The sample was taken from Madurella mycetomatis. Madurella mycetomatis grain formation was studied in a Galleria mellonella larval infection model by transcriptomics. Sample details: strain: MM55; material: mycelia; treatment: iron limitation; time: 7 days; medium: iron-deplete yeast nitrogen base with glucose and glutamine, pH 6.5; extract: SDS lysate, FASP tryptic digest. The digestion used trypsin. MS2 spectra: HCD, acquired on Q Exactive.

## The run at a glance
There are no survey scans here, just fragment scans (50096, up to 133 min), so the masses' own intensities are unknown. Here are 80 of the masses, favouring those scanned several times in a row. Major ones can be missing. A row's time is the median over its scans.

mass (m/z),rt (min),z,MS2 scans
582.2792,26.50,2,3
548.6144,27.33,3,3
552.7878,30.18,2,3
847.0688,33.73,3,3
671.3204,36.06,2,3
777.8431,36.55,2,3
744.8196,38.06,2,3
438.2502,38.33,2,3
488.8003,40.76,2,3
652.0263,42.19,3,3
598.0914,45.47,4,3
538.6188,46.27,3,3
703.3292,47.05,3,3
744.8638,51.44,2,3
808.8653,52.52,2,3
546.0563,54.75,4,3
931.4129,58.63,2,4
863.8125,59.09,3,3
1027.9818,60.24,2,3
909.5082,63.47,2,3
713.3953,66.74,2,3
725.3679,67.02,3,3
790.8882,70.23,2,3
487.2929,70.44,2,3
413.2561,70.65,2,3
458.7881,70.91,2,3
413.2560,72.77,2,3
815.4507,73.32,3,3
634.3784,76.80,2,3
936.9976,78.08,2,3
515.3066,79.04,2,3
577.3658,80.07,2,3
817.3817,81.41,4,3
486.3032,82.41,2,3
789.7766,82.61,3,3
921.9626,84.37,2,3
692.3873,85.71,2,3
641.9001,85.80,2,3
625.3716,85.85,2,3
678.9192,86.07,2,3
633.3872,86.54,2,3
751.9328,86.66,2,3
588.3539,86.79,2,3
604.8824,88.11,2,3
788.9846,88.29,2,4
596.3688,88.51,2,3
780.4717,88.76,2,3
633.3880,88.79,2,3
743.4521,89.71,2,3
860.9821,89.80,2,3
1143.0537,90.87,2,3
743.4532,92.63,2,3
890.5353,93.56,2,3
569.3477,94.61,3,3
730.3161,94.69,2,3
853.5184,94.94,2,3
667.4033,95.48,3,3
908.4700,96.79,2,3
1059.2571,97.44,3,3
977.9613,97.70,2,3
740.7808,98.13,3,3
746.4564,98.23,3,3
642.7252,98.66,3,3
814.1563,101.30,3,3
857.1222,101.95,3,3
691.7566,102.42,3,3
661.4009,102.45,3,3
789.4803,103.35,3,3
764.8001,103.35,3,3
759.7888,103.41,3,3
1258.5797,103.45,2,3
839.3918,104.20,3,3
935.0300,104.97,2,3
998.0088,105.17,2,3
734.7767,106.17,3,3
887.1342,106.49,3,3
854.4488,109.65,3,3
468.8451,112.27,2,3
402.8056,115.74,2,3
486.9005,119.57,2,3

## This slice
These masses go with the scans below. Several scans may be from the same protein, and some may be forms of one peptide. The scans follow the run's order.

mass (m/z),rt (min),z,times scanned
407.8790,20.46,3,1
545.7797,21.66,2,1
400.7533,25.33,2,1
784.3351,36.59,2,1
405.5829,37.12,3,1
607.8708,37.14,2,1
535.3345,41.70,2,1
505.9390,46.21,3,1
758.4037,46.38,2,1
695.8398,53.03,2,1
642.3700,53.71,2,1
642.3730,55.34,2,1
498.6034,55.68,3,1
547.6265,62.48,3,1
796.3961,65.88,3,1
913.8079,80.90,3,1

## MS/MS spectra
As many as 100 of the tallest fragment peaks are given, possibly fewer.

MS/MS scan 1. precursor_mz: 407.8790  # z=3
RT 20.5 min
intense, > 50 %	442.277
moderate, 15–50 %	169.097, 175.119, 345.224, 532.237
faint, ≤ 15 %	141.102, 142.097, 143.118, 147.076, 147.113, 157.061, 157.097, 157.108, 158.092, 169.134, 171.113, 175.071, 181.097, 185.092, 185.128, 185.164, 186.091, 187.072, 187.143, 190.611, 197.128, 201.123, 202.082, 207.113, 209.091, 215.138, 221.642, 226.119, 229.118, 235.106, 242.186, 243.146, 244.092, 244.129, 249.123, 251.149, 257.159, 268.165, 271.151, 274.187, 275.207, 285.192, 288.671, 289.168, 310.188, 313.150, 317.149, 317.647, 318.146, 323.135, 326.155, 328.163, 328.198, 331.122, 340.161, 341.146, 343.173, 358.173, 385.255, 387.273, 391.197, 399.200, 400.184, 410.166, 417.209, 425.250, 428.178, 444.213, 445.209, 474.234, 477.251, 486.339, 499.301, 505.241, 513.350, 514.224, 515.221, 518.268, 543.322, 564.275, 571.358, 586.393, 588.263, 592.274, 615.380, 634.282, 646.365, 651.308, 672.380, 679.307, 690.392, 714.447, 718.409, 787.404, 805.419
Assigned peaks: y1 at 175.119, y2 at 274.187, y3 at 345.224, y4 at 442.277, y4(2+) at 221.642, y5 at 543.322, y6 at 690.392, y7 at 805.419, b2 at 175.071, b4 at 417.209, b5 at 532.237, b6 at 679.307, y1-H2O at 157.108, y1-NH3 at 158.092, y2-NH3 at 257.159, y3-NH3 at 328.198, y4-NH3 at 425.250, y6-H2O at 672.380, y7-H2O at 787.404, b2-H2O at 157.061, b4-H2O at 399.200, b4-NH3 at 400.184, b5-H2O at 514.224, a2 at 147.076, a6 at 651.308, internal PA-CO at 141.102, internal AV-CO at 143.118, internal PA at 169.097, internal AV at 171.113, internal SN at 202.082, internal NK at 243.146, internal KD at 244.129, internal FT at 249.123, internal PAV at 268.165, internal NKD at 358.173, internal KDF at 391.197, internal NKDF at 505.241
Peptide matches:
  SSNKDFTPAVR (0.99)
Source protein: glycine--tRNA ligase (MMYC01_209174, A0A175VUI8)

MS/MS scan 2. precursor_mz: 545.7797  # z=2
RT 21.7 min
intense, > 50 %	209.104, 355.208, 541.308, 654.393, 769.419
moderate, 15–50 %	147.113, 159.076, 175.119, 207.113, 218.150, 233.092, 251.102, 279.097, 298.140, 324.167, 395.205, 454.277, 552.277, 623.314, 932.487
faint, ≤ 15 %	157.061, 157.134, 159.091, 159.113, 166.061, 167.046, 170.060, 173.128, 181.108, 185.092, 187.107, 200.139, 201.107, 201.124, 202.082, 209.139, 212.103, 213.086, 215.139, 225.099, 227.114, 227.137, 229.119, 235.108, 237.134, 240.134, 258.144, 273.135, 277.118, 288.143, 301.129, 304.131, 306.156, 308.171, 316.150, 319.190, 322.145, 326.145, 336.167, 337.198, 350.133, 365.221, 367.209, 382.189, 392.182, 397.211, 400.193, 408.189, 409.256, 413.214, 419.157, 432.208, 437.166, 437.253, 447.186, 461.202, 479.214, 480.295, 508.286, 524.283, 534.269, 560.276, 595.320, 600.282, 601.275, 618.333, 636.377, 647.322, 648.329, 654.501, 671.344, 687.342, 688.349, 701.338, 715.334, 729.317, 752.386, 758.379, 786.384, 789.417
Assigned peaks: y1 at 147.113, y2 at 218.150, y3 at 355.208, y4 at 454.277, y5 at 541.308, y6 at 654.393, y7 at 769.419, y8 at 932.487, b2 at 159.076, b4 at 437.166, y2-H2O at 200.139, y2-NH3 at 201.124, y3-H2O at 337.198, y4-NH3 at 437.253, y5-NH3 at 524.283, y6-H2O at 636.377, y6-NH3(2+) at 319.190, y7-NH3 at 752.386, b3-H2O at 304.131, b4-H2O at 419.157, internal SV-CO at 159.113, internal HA-CO at 181.108, internal SV at 187.107, internal AY-CO at 207.113, internal HA at 209.104, internal VH-CO at 209.139, internal DL at 229.119, internal AY at 235.108, internal VH at 237.134, internal YD-CO at 251.102, internal YD at 279.097, internal DLS-H2O at 298.140, internal SVH-H2O at 306.156, internal VHA at 308.171, internal DLS at 316.150, internal SVH at 324.167, internal AYD at 350.133, internal YDL at 392.182, internal SVHA at 395.205, internal YDLS at 479.214
Peptide matches:
  SAYDLSVHAK (0.99)
Source protein: glycine--tRNA ligase (MMYC01_209174, A0A175VUI8)

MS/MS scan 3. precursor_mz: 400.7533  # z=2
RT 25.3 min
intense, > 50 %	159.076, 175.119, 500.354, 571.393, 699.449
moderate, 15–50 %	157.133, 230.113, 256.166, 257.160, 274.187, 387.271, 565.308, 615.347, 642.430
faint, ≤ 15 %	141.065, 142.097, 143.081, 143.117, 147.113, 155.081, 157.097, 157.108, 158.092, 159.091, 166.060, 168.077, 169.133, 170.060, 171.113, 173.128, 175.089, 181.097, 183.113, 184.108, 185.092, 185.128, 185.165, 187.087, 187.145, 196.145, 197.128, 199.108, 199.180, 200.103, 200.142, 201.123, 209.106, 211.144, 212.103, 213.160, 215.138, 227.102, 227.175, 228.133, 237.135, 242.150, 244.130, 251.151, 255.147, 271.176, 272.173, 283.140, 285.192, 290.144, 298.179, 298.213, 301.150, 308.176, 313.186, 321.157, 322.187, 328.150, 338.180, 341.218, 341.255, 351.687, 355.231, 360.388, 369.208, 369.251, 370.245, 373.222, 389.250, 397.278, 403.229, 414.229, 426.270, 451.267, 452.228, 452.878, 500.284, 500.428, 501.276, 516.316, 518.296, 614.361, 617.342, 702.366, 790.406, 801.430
Assigned peaks: y1 at 175.119, y2 at 274.187, y3 at 387.271, y4 at 500.354, y5 at 571.393, y6 at 642.430, y7 at 699.449, b2 at 159.076, b3 at 230.113, b4 at 301.150, y1-H2O at 157.108, y1-NH3 at 158.092, y2-NH3 at 257.160, y3-NH3 at 370.245, b2-H2O at 141.065, b3-H2O at 212.103, b4-H2O at 283.140, internal AA at 143.081, internal AL-CO at 157.133, internal AL at 185.128, internal IV-CO at 185.165, internal LI-CO at 199.180, internal GAA at 200.103, internal IV at 213.160, internal LI at 227.175, internal AAL at 256.166, internal ALI at 298.213, internal GAAL at 313.186, internal AALI at 369.251, internal ALIV at 397.278
Peptide matches:
  TGAALIVR (0.99)
Source protein: glycine--tRNA ligase (MMYC01_209174, A0A175VUI8)

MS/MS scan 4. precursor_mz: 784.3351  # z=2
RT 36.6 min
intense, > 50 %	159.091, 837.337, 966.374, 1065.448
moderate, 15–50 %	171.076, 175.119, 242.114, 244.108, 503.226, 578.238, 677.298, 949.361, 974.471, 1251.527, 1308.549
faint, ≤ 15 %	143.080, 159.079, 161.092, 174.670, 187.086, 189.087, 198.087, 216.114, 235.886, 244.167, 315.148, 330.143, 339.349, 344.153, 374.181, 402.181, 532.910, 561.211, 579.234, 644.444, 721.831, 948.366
Assigned peaks: y1 at 175.119, y5 at 578.238, y6 at 677.298, y7 at 837.337, y8 at 966.374, y9 at 1065.448, y10 at 1251.527, y11 at 1308.549, b2 at 189.087, b5 at 503.226, y3-NH3 at 344.153, y5-NH3 at 561.211, y8-H2O at 948.366, y8-NH3 at 949.361, b2-H2O at 171.076, b3-H2O at 242.114, a2 at 161.092, internal GW-CO at 216.114, internal GW at 244.108, internal AGW at 315.148, internal SAGW at 402.181, immonium W at 159.091
Peptide matches:
  TSAGWVEC[Carbamidomethyl]VGC[Carbamidomethyl]ADR (0.99)
Source protein: glycine--tRNA ligase (MMYC01_209174, A0A175VUI8)

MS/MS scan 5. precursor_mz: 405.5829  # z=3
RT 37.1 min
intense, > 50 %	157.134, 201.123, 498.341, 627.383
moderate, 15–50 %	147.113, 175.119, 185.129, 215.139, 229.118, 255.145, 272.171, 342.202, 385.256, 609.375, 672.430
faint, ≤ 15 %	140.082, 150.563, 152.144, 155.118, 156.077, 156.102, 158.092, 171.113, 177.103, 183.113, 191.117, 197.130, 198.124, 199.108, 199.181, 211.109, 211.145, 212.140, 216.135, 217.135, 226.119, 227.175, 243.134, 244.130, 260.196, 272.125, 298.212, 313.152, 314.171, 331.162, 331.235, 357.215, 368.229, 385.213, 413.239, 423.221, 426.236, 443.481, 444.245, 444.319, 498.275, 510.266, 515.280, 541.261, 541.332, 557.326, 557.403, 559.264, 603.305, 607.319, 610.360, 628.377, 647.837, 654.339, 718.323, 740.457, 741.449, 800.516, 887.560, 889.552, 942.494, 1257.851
Assigned peaks: y1 at 147.113, y2 at 260.196, y3 at 331.235, y4 at 444.319, y5 at 557.403, y6 at 672.430, y8 at 887.560, b2 at 229.118, b2-H2O at 211.109, a2 at 201.123, internal LLA at 298.212, internal SKD-H2O at 313.152, internal SKD at 331.162, internal DLL at 342.202, internal KDL at 357.215, internal DLLA at 413.239, internal EVSK at 444.245
Peptide matches:
  VEVSKDLLAIK (0.99)
Source protein: glycine--tRNA ligase (MMYC01_209174, A0A175VUI8)
Looks chimeric with: ALEIIPR, charge 2, m/z 406.26; its peaks: y1 at 175.119, b2 at 185.129, y2 at 272.171, b3 at 314.171, y3 at 385.256, y4 at 498.341, y5 at 627.383

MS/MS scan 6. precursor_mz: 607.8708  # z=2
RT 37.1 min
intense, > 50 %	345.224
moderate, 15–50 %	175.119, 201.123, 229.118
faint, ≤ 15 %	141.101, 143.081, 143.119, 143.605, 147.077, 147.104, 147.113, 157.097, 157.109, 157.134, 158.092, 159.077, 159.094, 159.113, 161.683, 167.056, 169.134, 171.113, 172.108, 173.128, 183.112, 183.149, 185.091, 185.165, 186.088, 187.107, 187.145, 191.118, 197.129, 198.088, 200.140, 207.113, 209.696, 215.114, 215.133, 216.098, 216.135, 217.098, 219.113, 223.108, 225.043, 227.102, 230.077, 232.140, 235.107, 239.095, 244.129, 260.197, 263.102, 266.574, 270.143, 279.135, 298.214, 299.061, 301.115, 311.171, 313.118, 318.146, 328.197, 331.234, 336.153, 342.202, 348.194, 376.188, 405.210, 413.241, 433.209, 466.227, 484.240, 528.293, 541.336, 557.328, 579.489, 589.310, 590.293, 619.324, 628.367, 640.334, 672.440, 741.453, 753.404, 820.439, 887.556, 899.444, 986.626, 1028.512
Same neutral mass as scan 5, at another charge and at about the same time. Shared peaks include scan 5's b2, y1, y2, y3 and y8.
Assigned peaks: y1 at 147.113, y2 at 260.197, y3 at 331.234, y8 at 887.556, y9 at 986.626, b2 at 229.118, b6-H2O at 640.334, a2 at 201.123
Peptide matches:
  VEVSKDLLAIK (0.99)
Source protein: glycine--tRNA ligase (MMYC01_209174, A0A175VUI8)

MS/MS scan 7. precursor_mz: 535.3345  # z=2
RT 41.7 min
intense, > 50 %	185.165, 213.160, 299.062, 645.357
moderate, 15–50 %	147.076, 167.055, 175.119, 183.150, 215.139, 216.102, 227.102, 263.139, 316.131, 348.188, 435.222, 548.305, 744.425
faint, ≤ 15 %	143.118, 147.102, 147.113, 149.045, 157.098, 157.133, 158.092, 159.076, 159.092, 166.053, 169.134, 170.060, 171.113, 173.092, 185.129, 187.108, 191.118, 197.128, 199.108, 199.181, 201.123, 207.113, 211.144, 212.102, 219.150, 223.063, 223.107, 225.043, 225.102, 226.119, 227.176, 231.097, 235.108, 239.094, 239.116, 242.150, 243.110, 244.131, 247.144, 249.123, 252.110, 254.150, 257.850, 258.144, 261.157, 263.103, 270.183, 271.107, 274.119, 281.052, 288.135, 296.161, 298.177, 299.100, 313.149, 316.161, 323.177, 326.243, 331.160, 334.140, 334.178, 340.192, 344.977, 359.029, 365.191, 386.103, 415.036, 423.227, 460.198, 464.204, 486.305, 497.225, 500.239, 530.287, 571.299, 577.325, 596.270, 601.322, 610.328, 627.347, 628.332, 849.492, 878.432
Assigned peaks: y1 at 147.113, y2 at 261.157, y3 at 348.188, y4 at 435.222, y5 at 548.305, y6 at 645.357, y7 at 744.425, b2 at 213.160, b3 at 326.243, y2-NH3 at 244.131, y3-NH3 at 331.160, y6-H2O at 627.347, y6-NH3 at 628.332, a2 at 185.165, internal PLS at 298.177
Peptide matches:
  VLIVPLSSNK (0.99)
Source protein: glycine--tRNA ligase (MMYC01_209174, A0A175VUI8)

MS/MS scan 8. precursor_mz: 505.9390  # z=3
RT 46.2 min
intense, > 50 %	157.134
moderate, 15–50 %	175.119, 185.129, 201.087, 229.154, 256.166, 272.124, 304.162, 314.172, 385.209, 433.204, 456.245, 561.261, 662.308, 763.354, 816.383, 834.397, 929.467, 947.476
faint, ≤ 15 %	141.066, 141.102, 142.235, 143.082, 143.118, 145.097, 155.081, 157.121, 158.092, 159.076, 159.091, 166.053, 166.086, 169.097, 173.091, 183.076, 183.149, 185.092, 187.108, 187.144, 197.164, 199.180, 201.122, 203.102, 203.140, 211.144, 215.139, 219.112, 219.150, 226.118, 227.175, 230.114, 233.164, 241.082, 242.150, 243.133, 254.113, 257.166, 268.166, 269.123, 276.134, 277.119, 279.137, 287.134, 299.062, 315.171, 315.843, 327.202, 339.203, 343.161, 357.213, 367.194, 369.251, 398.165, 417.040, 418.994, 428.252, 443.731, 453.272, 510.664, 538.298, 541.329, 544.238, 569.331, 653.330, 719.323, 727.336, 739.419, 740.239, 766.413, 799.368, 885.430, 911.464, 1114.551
Assigned peaks: y1 at 175.119, y2 at 304.162, y3 at 433.204, y4 at 561.261, y5 at 662.308, y6 at 763.354, y7 at 834.397, y8 at 947.476, b2 at 185.129, b3 at 314.172, b4 at 385.209, b5 at 456.245, b6 at 569.331, y1-NH3 at 158.092, y2-NH3 at 287.134, y4-NH3 at 544.238, y7-H2O at 816.383, y8-H2O at 929.467, b4-H2O at 367.194, a2 at 157.134, a4 at 357.213, a5 at 428.252, internal AA at 143.082, internal AT-CO at 145.097, internal AT-H2O at 155.081, internal AT at 173.091, internal EA-H2O at 183.076, internal TT-H2O at 185.092, internal IL-CO at 199.180, internal EA at 201.087, internal TT at 203.102, internal IE-CO at 215.139, internal IL at 227.175, internal TQ at 230.114, internal IE at 243.133, internal EAA-H2O at 254.113, internal AAI at 256.166, internal EAA at 272.124, internal AAIL at 369.251
Peptide matches:
  AIEAAILATTQEER (0.99)
Source protein: glycine--tRNA ligase (MMYC01_209174, A0A175VUI8)

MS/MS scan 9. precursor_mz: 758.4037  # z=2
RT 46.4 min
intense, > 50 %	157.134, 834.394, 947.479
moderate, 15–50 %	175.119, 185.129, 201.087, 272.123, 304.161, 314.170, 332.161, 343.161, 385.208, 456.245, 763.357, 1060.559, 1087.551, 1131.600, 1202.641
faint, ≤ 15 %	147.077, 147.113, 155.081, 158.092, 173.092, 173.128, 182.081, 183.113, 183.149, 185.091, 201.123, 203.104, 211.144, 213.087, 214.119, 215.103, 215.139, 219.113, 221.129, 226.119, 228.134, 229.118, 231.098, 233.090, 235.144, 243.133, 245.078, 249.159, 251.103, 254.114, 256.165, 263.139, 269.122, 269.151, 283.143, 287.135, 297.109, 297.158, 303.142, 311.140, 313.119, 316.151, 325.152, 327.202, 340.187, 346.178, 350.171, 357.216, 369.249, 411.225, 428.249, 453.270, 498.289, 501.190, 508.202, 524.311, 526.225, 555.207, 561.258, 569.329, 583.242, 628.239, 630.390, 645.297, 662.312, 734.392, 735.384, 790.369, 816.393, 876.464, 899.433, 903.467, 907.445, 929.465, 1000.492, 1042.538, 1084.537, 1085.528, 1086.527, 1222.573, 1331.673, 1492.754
The same neutral mass as scan 8, at another charge and at about the same time. Shared peaks include that scan's b6, y1, y2, y4, y5, y6, y7 and y8.
Assigned peaks: y1 at 175.119, y2 at 304.161, y4 at 561.258, y5 at 662.312, y6 at 763.357, y7 at 834.394, y8 at 947.479, y9 at 1060.559, y10 at 1131.600, y11 at 1202.641, y12 at 1331.673, b2 at 185.129, b3 at 314.170, b4 at 385.208, b5 at 456.245, b6 at 569.329, y1-NH3 at 158.092, y2-NH3 at 287.135, y8-H2O at 929.465, a2 at 157.134, a4 at 357.216, a5 at 428.249, internal AT-H2O at 155.081, internal AT at 173.092, internal TT-H2O at 185.091, internal EA at 201.087, internal TT at 203.104, internal IE-CO at 215.139, internal IE at 243.133, internal EAA-H2O at 254.114, internal AAI at 256.165, internal EAA at 272.123, internal AAIL at 369.249
Peptide matches:
  AIEAAILATTQEER (0.99)
Source protein: glycine--tRNA ligase (MMYC01_209174, A0A175VUI8)

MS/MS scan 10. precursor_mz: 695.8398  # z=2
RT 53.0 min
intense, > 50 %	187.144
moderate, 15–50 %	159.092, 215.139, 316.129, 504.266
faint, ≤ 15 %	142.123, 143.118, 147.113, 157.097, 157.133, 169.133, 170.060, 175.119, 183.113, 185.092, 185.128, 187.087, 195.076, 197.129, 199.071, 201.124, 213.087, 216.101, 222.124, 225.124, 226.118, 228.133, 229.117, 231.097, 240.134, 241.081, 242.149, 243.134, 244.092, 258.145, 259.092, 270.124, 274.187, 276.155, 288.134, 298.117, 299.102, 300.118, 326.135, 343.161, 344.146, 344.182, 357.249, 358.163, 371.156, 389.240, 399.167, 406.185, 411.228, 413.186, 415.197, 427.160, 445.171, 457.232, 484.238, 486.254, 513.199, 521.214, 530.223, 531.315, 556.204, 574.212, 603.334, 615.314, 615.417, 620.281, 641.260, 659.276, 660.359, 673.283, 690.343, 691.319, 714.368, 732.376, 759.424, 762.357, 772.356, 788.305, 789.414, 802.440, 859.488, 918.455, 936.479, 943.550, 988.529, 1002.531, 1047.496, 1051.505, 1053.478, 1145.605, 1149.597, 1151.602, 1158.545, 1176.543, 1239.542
Assigned peaks: y1 at 147.113, y2 at 276.155, y3 at 389.240, y4 at 504.266, y5 at 603.334, y6 at 732.376, y7 at 918.455, y8 at 1047.496, y9 at 1176.543, b2 at 215.139, b3 at 344.182, y2-H2O at 258.145, y4-H2O at 486.254, y6-H2O at 714.368, b2-H2O at 197.129, a2 at 187.144, internal EV-CO at 201.124, internal IE-H2O at 225.124, internal EV at 229.117, internal EE-CO at 231.097, internal EE-H2O at 241.081, internal IE at 243.134, internal EE at 259.092, internal EW-CO at 288.134, internal EW-H2O at 298.117, internal EW at 316.129, internal EVD-H2O at 326.135, internal EVD at 344.146, internal DIE at 358.163, internal WEV at 415.197, internal EEW-H2O at 427.160, internal EEW at 445.171, internal EVDI at 457.232, internal WEVD at 530.223, internal EEWE at 574.212, immonium W at 159.092
Peptide matches:
  TIEEWEVDIEK (0.99)
Source protein: glycine--tRNA ligase (MMYC01_209174, A0A175VUI8)
Looks chimeric with: LATTLVHLADYQAAVDC[Carbamidomethyl]AR, charge 3, m/z 696.69; its peaks: y1 at 175.119, b2 at 185.128, y3 at 406.185, y4 at 521.214, y5 at 620.281, y6 at 691.319, y7 at 762.357, y9 at 1053.478, y11 at 1239.542

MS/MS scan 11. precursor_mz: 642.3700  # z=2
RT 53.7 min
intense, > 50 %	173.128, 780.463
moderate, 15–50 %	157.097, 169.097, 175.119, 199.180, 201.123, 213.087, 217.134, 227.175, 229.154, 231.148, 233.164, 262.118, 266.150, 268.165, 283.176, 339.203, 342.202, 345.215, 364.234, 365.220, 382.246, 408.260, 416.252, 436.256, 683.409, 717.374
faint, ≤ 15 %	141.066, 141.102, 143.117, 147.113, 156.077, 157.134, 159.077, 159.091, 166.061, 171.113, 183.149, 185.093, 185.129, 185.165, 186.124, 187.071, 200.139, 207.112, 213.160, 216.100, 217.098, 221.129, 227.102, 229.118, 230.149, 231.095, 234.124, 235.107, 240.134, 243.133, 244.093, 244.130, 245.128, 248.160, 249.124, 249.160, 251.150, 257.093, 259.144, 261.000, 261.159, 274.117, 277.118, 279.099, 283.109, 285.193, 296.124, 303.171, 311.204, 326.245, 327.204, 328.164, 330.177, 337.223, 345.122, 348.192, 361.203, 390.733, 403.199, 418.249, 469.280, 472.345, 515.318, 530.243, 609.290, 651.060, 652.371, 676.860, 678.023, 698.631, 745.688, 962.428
Assigned peaks: y1 at 147.113, y2 at 248.160, y3 at 345.215, y4 at 416.252, y5 at 515.318, y7 at 683.409, y8 at 780.463, y8(2+) at 390.733, b2 at 157.097, y2-H2O at 230.149, y3-H2O at 327.204, b4-H2O at 339.203, internal PPA at 266.150, internal PAV at 268.165, internal LSF at 348.192, internal PPAV at 365.220, internal PPAVA at 436.256
Peptide matches:
  GVLSFPPAVAPTK (0.99)
Source protein: glycine--tRNA ligase (MMYC01_209174, A0A175VUI8)

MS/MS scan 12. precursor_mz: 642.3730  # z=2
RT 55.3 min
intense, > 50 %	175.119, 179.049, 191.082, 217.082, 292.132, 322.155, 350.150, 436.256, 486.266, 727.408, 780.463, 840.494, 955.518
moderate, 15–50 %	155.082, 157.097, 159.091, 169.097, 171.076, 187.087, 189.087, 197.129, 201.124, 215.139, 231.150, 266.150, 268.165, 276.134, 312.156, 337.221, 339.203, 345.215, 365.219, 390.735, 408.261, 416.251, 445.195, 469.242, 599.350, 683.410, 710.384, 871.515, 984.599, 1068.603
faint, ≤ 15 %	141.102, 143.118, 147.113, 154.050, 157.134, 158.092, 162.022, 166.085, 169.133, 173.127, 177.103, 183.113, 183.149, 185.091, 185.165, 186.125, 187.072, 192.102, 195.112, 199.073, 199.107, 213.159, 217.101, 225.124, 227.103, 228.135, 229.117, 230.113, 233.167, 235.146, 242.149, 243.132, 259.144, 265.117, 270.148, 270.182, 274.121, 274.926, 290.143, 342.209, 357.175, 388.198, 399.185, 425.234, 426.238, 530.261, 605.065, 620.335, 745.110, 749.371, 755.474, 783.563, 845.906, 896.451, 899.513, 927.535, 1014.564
The same precursor as scan 11, but 2 min later. Shared peaks include that scan's b2, y1, y3, y4, y7, y8 and y8(2+).
Assigned peaks: y1 at 147.113, y3 at 345.215, y4 at 416.251, y7 at 683.410, y7(2+) at 342.209, y8 at 780.463, y8(2+) at 390.735, y9 at 927.535, y10 at 1014.564, b2 at 157.097, b3 at 270.182, b4-H2O at 339.203
Peptide matches:
  GVLSFPPAVAPTK (0.99)
Source protein: glycine--tRNA ligase (MMYC01_209174, A0A175VUI8)

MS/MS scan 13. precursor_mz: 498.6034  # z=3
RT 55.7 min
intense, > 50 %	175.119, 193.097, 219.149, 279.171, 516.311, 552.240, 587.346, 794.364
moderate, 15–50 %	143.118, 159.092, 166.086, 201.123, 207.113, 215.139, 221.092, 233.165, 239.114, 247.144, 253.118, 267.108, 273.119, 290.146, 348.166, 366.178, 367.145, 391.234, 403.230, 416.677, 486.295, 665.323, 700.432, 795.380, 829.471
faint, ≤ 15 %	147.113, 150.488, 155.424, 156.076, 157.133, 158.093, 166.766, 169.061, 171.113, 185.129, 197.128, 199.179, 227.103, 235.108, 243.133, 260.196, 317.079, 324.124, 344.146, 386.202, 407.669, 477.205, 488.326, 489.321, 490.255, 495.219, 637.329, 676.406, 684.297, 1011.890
Assigned peaks: y1 at 175.119, y2 at 290.146, y3 at 403.230, y4 at 516.311, y5 at 587.346, y6 at 700.432, y7 at 829.471, b2 at 267.108, b3 at 366.178, b4 at 495.219, b5 at 552.240, b6 at 665.323, b7 at 794.364, y1-NH3 at 158.093, y2-NH3 at 273.119, y3-NH3 at 386.202, b3-H2O at 348.166, b4-H2O at 477.205, a2 at 239.114, a6 at 637.329, internal GI-CO at 143.118, internal LA-CO at 157.133, internal GI at 171.113, internal LA at 185.129, internal IE-CO at 215.139, internal IE at 243.133
Peptide matches:
  HEVEGIELALLDR (0.99)
Source protein: glycine--tRNA ligase (MMYC01_209174, A0A175VUI8)

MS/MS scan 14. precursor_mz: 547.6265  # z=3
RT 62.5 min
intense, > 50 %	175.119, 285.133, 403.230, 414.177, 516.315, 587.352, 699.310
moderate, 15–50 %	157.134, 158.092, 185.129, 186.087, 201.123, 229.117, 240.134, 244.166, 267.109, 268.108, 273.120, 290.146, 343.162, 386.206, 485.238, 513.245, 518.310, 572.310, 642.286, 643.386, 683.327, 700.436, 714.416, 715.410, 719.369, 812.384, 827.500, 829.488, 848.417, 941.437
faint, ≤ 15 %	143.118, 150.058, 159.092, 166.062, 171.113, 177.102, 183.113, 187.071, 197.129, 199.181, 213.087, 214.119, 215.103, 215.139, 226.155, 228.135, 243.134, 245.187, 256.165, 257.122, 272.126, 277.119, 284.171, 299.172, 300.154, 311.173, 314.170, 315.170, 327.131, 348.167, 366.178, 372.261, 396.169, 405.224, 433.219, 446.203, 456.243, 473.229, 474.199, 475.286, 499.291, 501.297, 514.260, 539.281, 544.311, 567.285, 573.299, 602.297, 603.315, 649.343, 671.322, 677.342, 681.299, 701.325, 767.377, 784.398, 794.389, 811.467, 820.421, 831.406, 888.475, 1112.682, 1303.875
Relative to scan 13, the neutral mass is about 147.07 Da heavier. The peaks in common include that scan's y1, y2, y3, y4, y5 and y6. Moved by the same mass: that scan's b2 to 414.177 (b3 here), b3 to 513.245 (b4 here), b4 to 642.286 (b5 here), b5 to 699.310 (b6 here), b7 to 941.437 (b8 here).
Assigned peaks: y1 at 175.119, y2 at 290.146, y3 at 403.230, y4 at 516.315, y5 at 587.352, y6 at 700.436, b2 at 285.133, b3 at 414.177, b4 at 513.245, b5 at 642.286, b6 at 699.310, b8 at 941.437, y1-NH3 at 158.092, y2-NH3 at 273.120, y3-NH3 at 386.206, y4-NH3 at 499.291, y7-H2O at 811.467, b3-H2O at 396.169, b6-H2O at 681.299, b7-H2O at 794.389, internal GI-CO at 143.118, internal LA-CO at 157.134, internal GI at 171.113, internal LA at 185.129, internal EG at 187.071, internal EV-CO at 201.123, internal IE-CO at 215.139, internal EV at 229.117, internal IE at 243.134, internal HE at 267.109, internal EGI at 300.154, internal ELA at 314.170, internal HEV-H2O at 348.167, internal HEV at 366.178
Peptide matches:
  FHEVEGIELALLDR (0.99)
Source protein: glycine--tRNA ligase (MMYC01_209174, A0A175VUI8)
Looks chimeric with: GAVDLANAVIAAAEKPK, charge 3, m/z 546.65; its peaks: b3 at 228.135, y2 at 244.166, b4 at 343.162, y3 at 372.261, b5 at 456.243, y7 at 714.416, y8 at 827.500

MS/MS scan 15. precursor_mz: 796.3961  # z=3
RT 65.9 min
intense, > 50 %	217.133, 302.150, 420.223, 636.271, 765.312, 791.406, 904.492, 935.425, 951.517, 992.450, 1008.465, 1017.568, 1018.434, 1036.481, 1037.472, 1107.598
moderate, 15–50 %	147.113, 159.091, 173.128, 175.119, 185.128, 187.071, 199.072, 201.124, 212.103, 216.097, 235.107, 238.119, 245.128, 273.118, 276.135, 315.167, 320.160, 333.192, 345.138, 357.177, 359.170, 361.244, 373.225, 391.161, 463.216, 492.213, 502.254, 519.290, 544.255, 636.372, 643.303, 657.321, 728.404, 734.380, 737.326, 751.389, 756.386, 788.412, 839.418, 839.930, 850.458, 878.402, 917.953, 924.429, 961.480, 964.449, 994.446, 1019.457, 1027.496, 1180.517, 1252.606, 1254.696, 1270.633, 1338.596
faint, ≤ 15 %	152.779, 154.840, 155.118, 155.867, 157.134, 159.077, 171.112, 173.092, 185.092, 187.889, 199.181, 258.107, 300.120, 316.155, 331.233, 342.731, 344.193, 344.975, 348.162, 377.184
Assigned peaks: y1 at 147.113, y3 at 361.244, y5 at 636.372, y6 at 751.389, y7 at 850.458, y8 at 951.517, y10 at 1107.598, y11 at 1254.696, b5 at 636.271, b6 at 765.312, b7 at 878.402, b8 at 935.425, b9 at 1036.481, y6-NH3 at 734.380, b9-NH3 at 1019.457, a6 at 737.326, internal PFG at 302.150, internal FQT-H2O at 359.170, internal FQT at 377.184, internal DFQ at 391.161, internal TVDF at 463.216
Peptide matches:
  YSRNDELGTPFGVTVDFQTIK (0.90)
Source protein: glycine--tRNA ligase (MMYC01_209174, A0A175VUI8)

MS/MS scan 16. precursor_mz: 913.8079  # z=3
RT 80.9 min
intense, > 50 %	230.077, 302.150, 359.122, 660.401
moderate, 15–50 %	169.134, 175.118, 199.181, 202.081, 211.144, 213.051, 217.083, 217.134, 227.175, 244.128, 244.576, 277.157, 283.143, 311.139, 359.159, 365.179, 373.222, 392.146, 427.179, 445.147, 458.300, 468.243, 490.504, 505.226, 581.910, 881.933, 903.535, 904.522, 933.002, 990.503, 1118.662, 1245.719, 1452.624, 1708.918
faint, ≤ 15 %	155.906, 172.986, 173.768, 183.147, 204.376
Assigned peaks: y1 at 175.118, y6 at 660.401, y8 at 903.535, y11 at 1245.719, b2 at 230.077, b3 at 359.122, b2-NH3 at 213.051, a2 at 202.081, internal PFG at 302.150
Peptide matches:
  NDELGTPFGVTVDFQTIKDGTITLR picked at isotope +2 (0.90)
Source protein: glycine--tRNA ligase (MMYC01_209174, A0A175VUI8)

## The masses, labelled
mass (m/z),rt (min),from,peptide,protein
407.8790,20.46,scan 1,SSNKDFTPAVR,glycine--tRNA ligase (A0A175VUI8)
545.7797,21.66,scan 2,SAYDLSVHAK,glycine--tRNA ligase (A0A175VUI8)
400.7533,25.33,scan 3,TGAALIVR,glycine--tRNA ligase (A0A175VUI8)
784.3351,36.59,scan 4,TSAGWVEC[Carbamidomethyl]VGC[Carbamidomethyl]ADR,glycine--tRNA ligase (A0A175VUI8)
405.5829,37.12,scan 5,VEVSKDLLAIK,glycine--tRNA ligase (A0A175VUI8)
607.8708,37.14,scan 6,VEVSKDLLAIK,glycine--tRNA ligase (A0A175VUI8)
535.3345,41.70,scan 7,VLIVPLSSNK,glycine--tRNA ligase (A0A175VUI8)
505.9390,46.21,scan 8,AIEAAILATTQEER,glycine--tRNA ligase (A0A175VUI8)
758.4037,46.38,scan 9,AIEAAILATTQEER,glycine--tRNA ligase (A0A175VUI8)
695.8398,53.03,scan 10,TIEEWEVDIEK,glycine--tRNA ligase (A0A175VUI8)
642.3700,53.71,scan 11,GVLSFPPAVAPTK,glycine--tRNA ligase (A0A175VUI8)
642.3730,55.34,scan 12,GVLSFPPAVAPTK,glycine--tRNA ligase (A0A175VUI8)
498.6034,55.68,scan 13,HEVEGIELALLDR,glycine--tRNA ligase (A0A175VUI8)
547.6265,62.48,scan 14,FHEVEGIELALLDR,glycine--tRNA ligase (A0A175VUI8)
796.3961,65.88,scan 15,YSRNDELGTPFGVTVDFQTIK,glycine--tRNA ligase (A0A175VUI8)
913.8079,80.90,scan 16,NDELGTPFGVTVDFQTIKDGTITLR picked at isotope +2,glycine--tRNA ligase (A0A175VUI8)

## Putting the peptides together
- Scans 1, 2, 3, 4, 5, 6, 7, 8, 9, 10, 11, 12, 13, 14, 15 and 16: 13 peptides of glycine--tRNA ligase (MMYC01_209174, A0A175VUI8). These scans cover residues 288-301, 375-398, 400-407, 415-425, 438-451, 476-486, 533-562 and 588-615 of its 662 residues.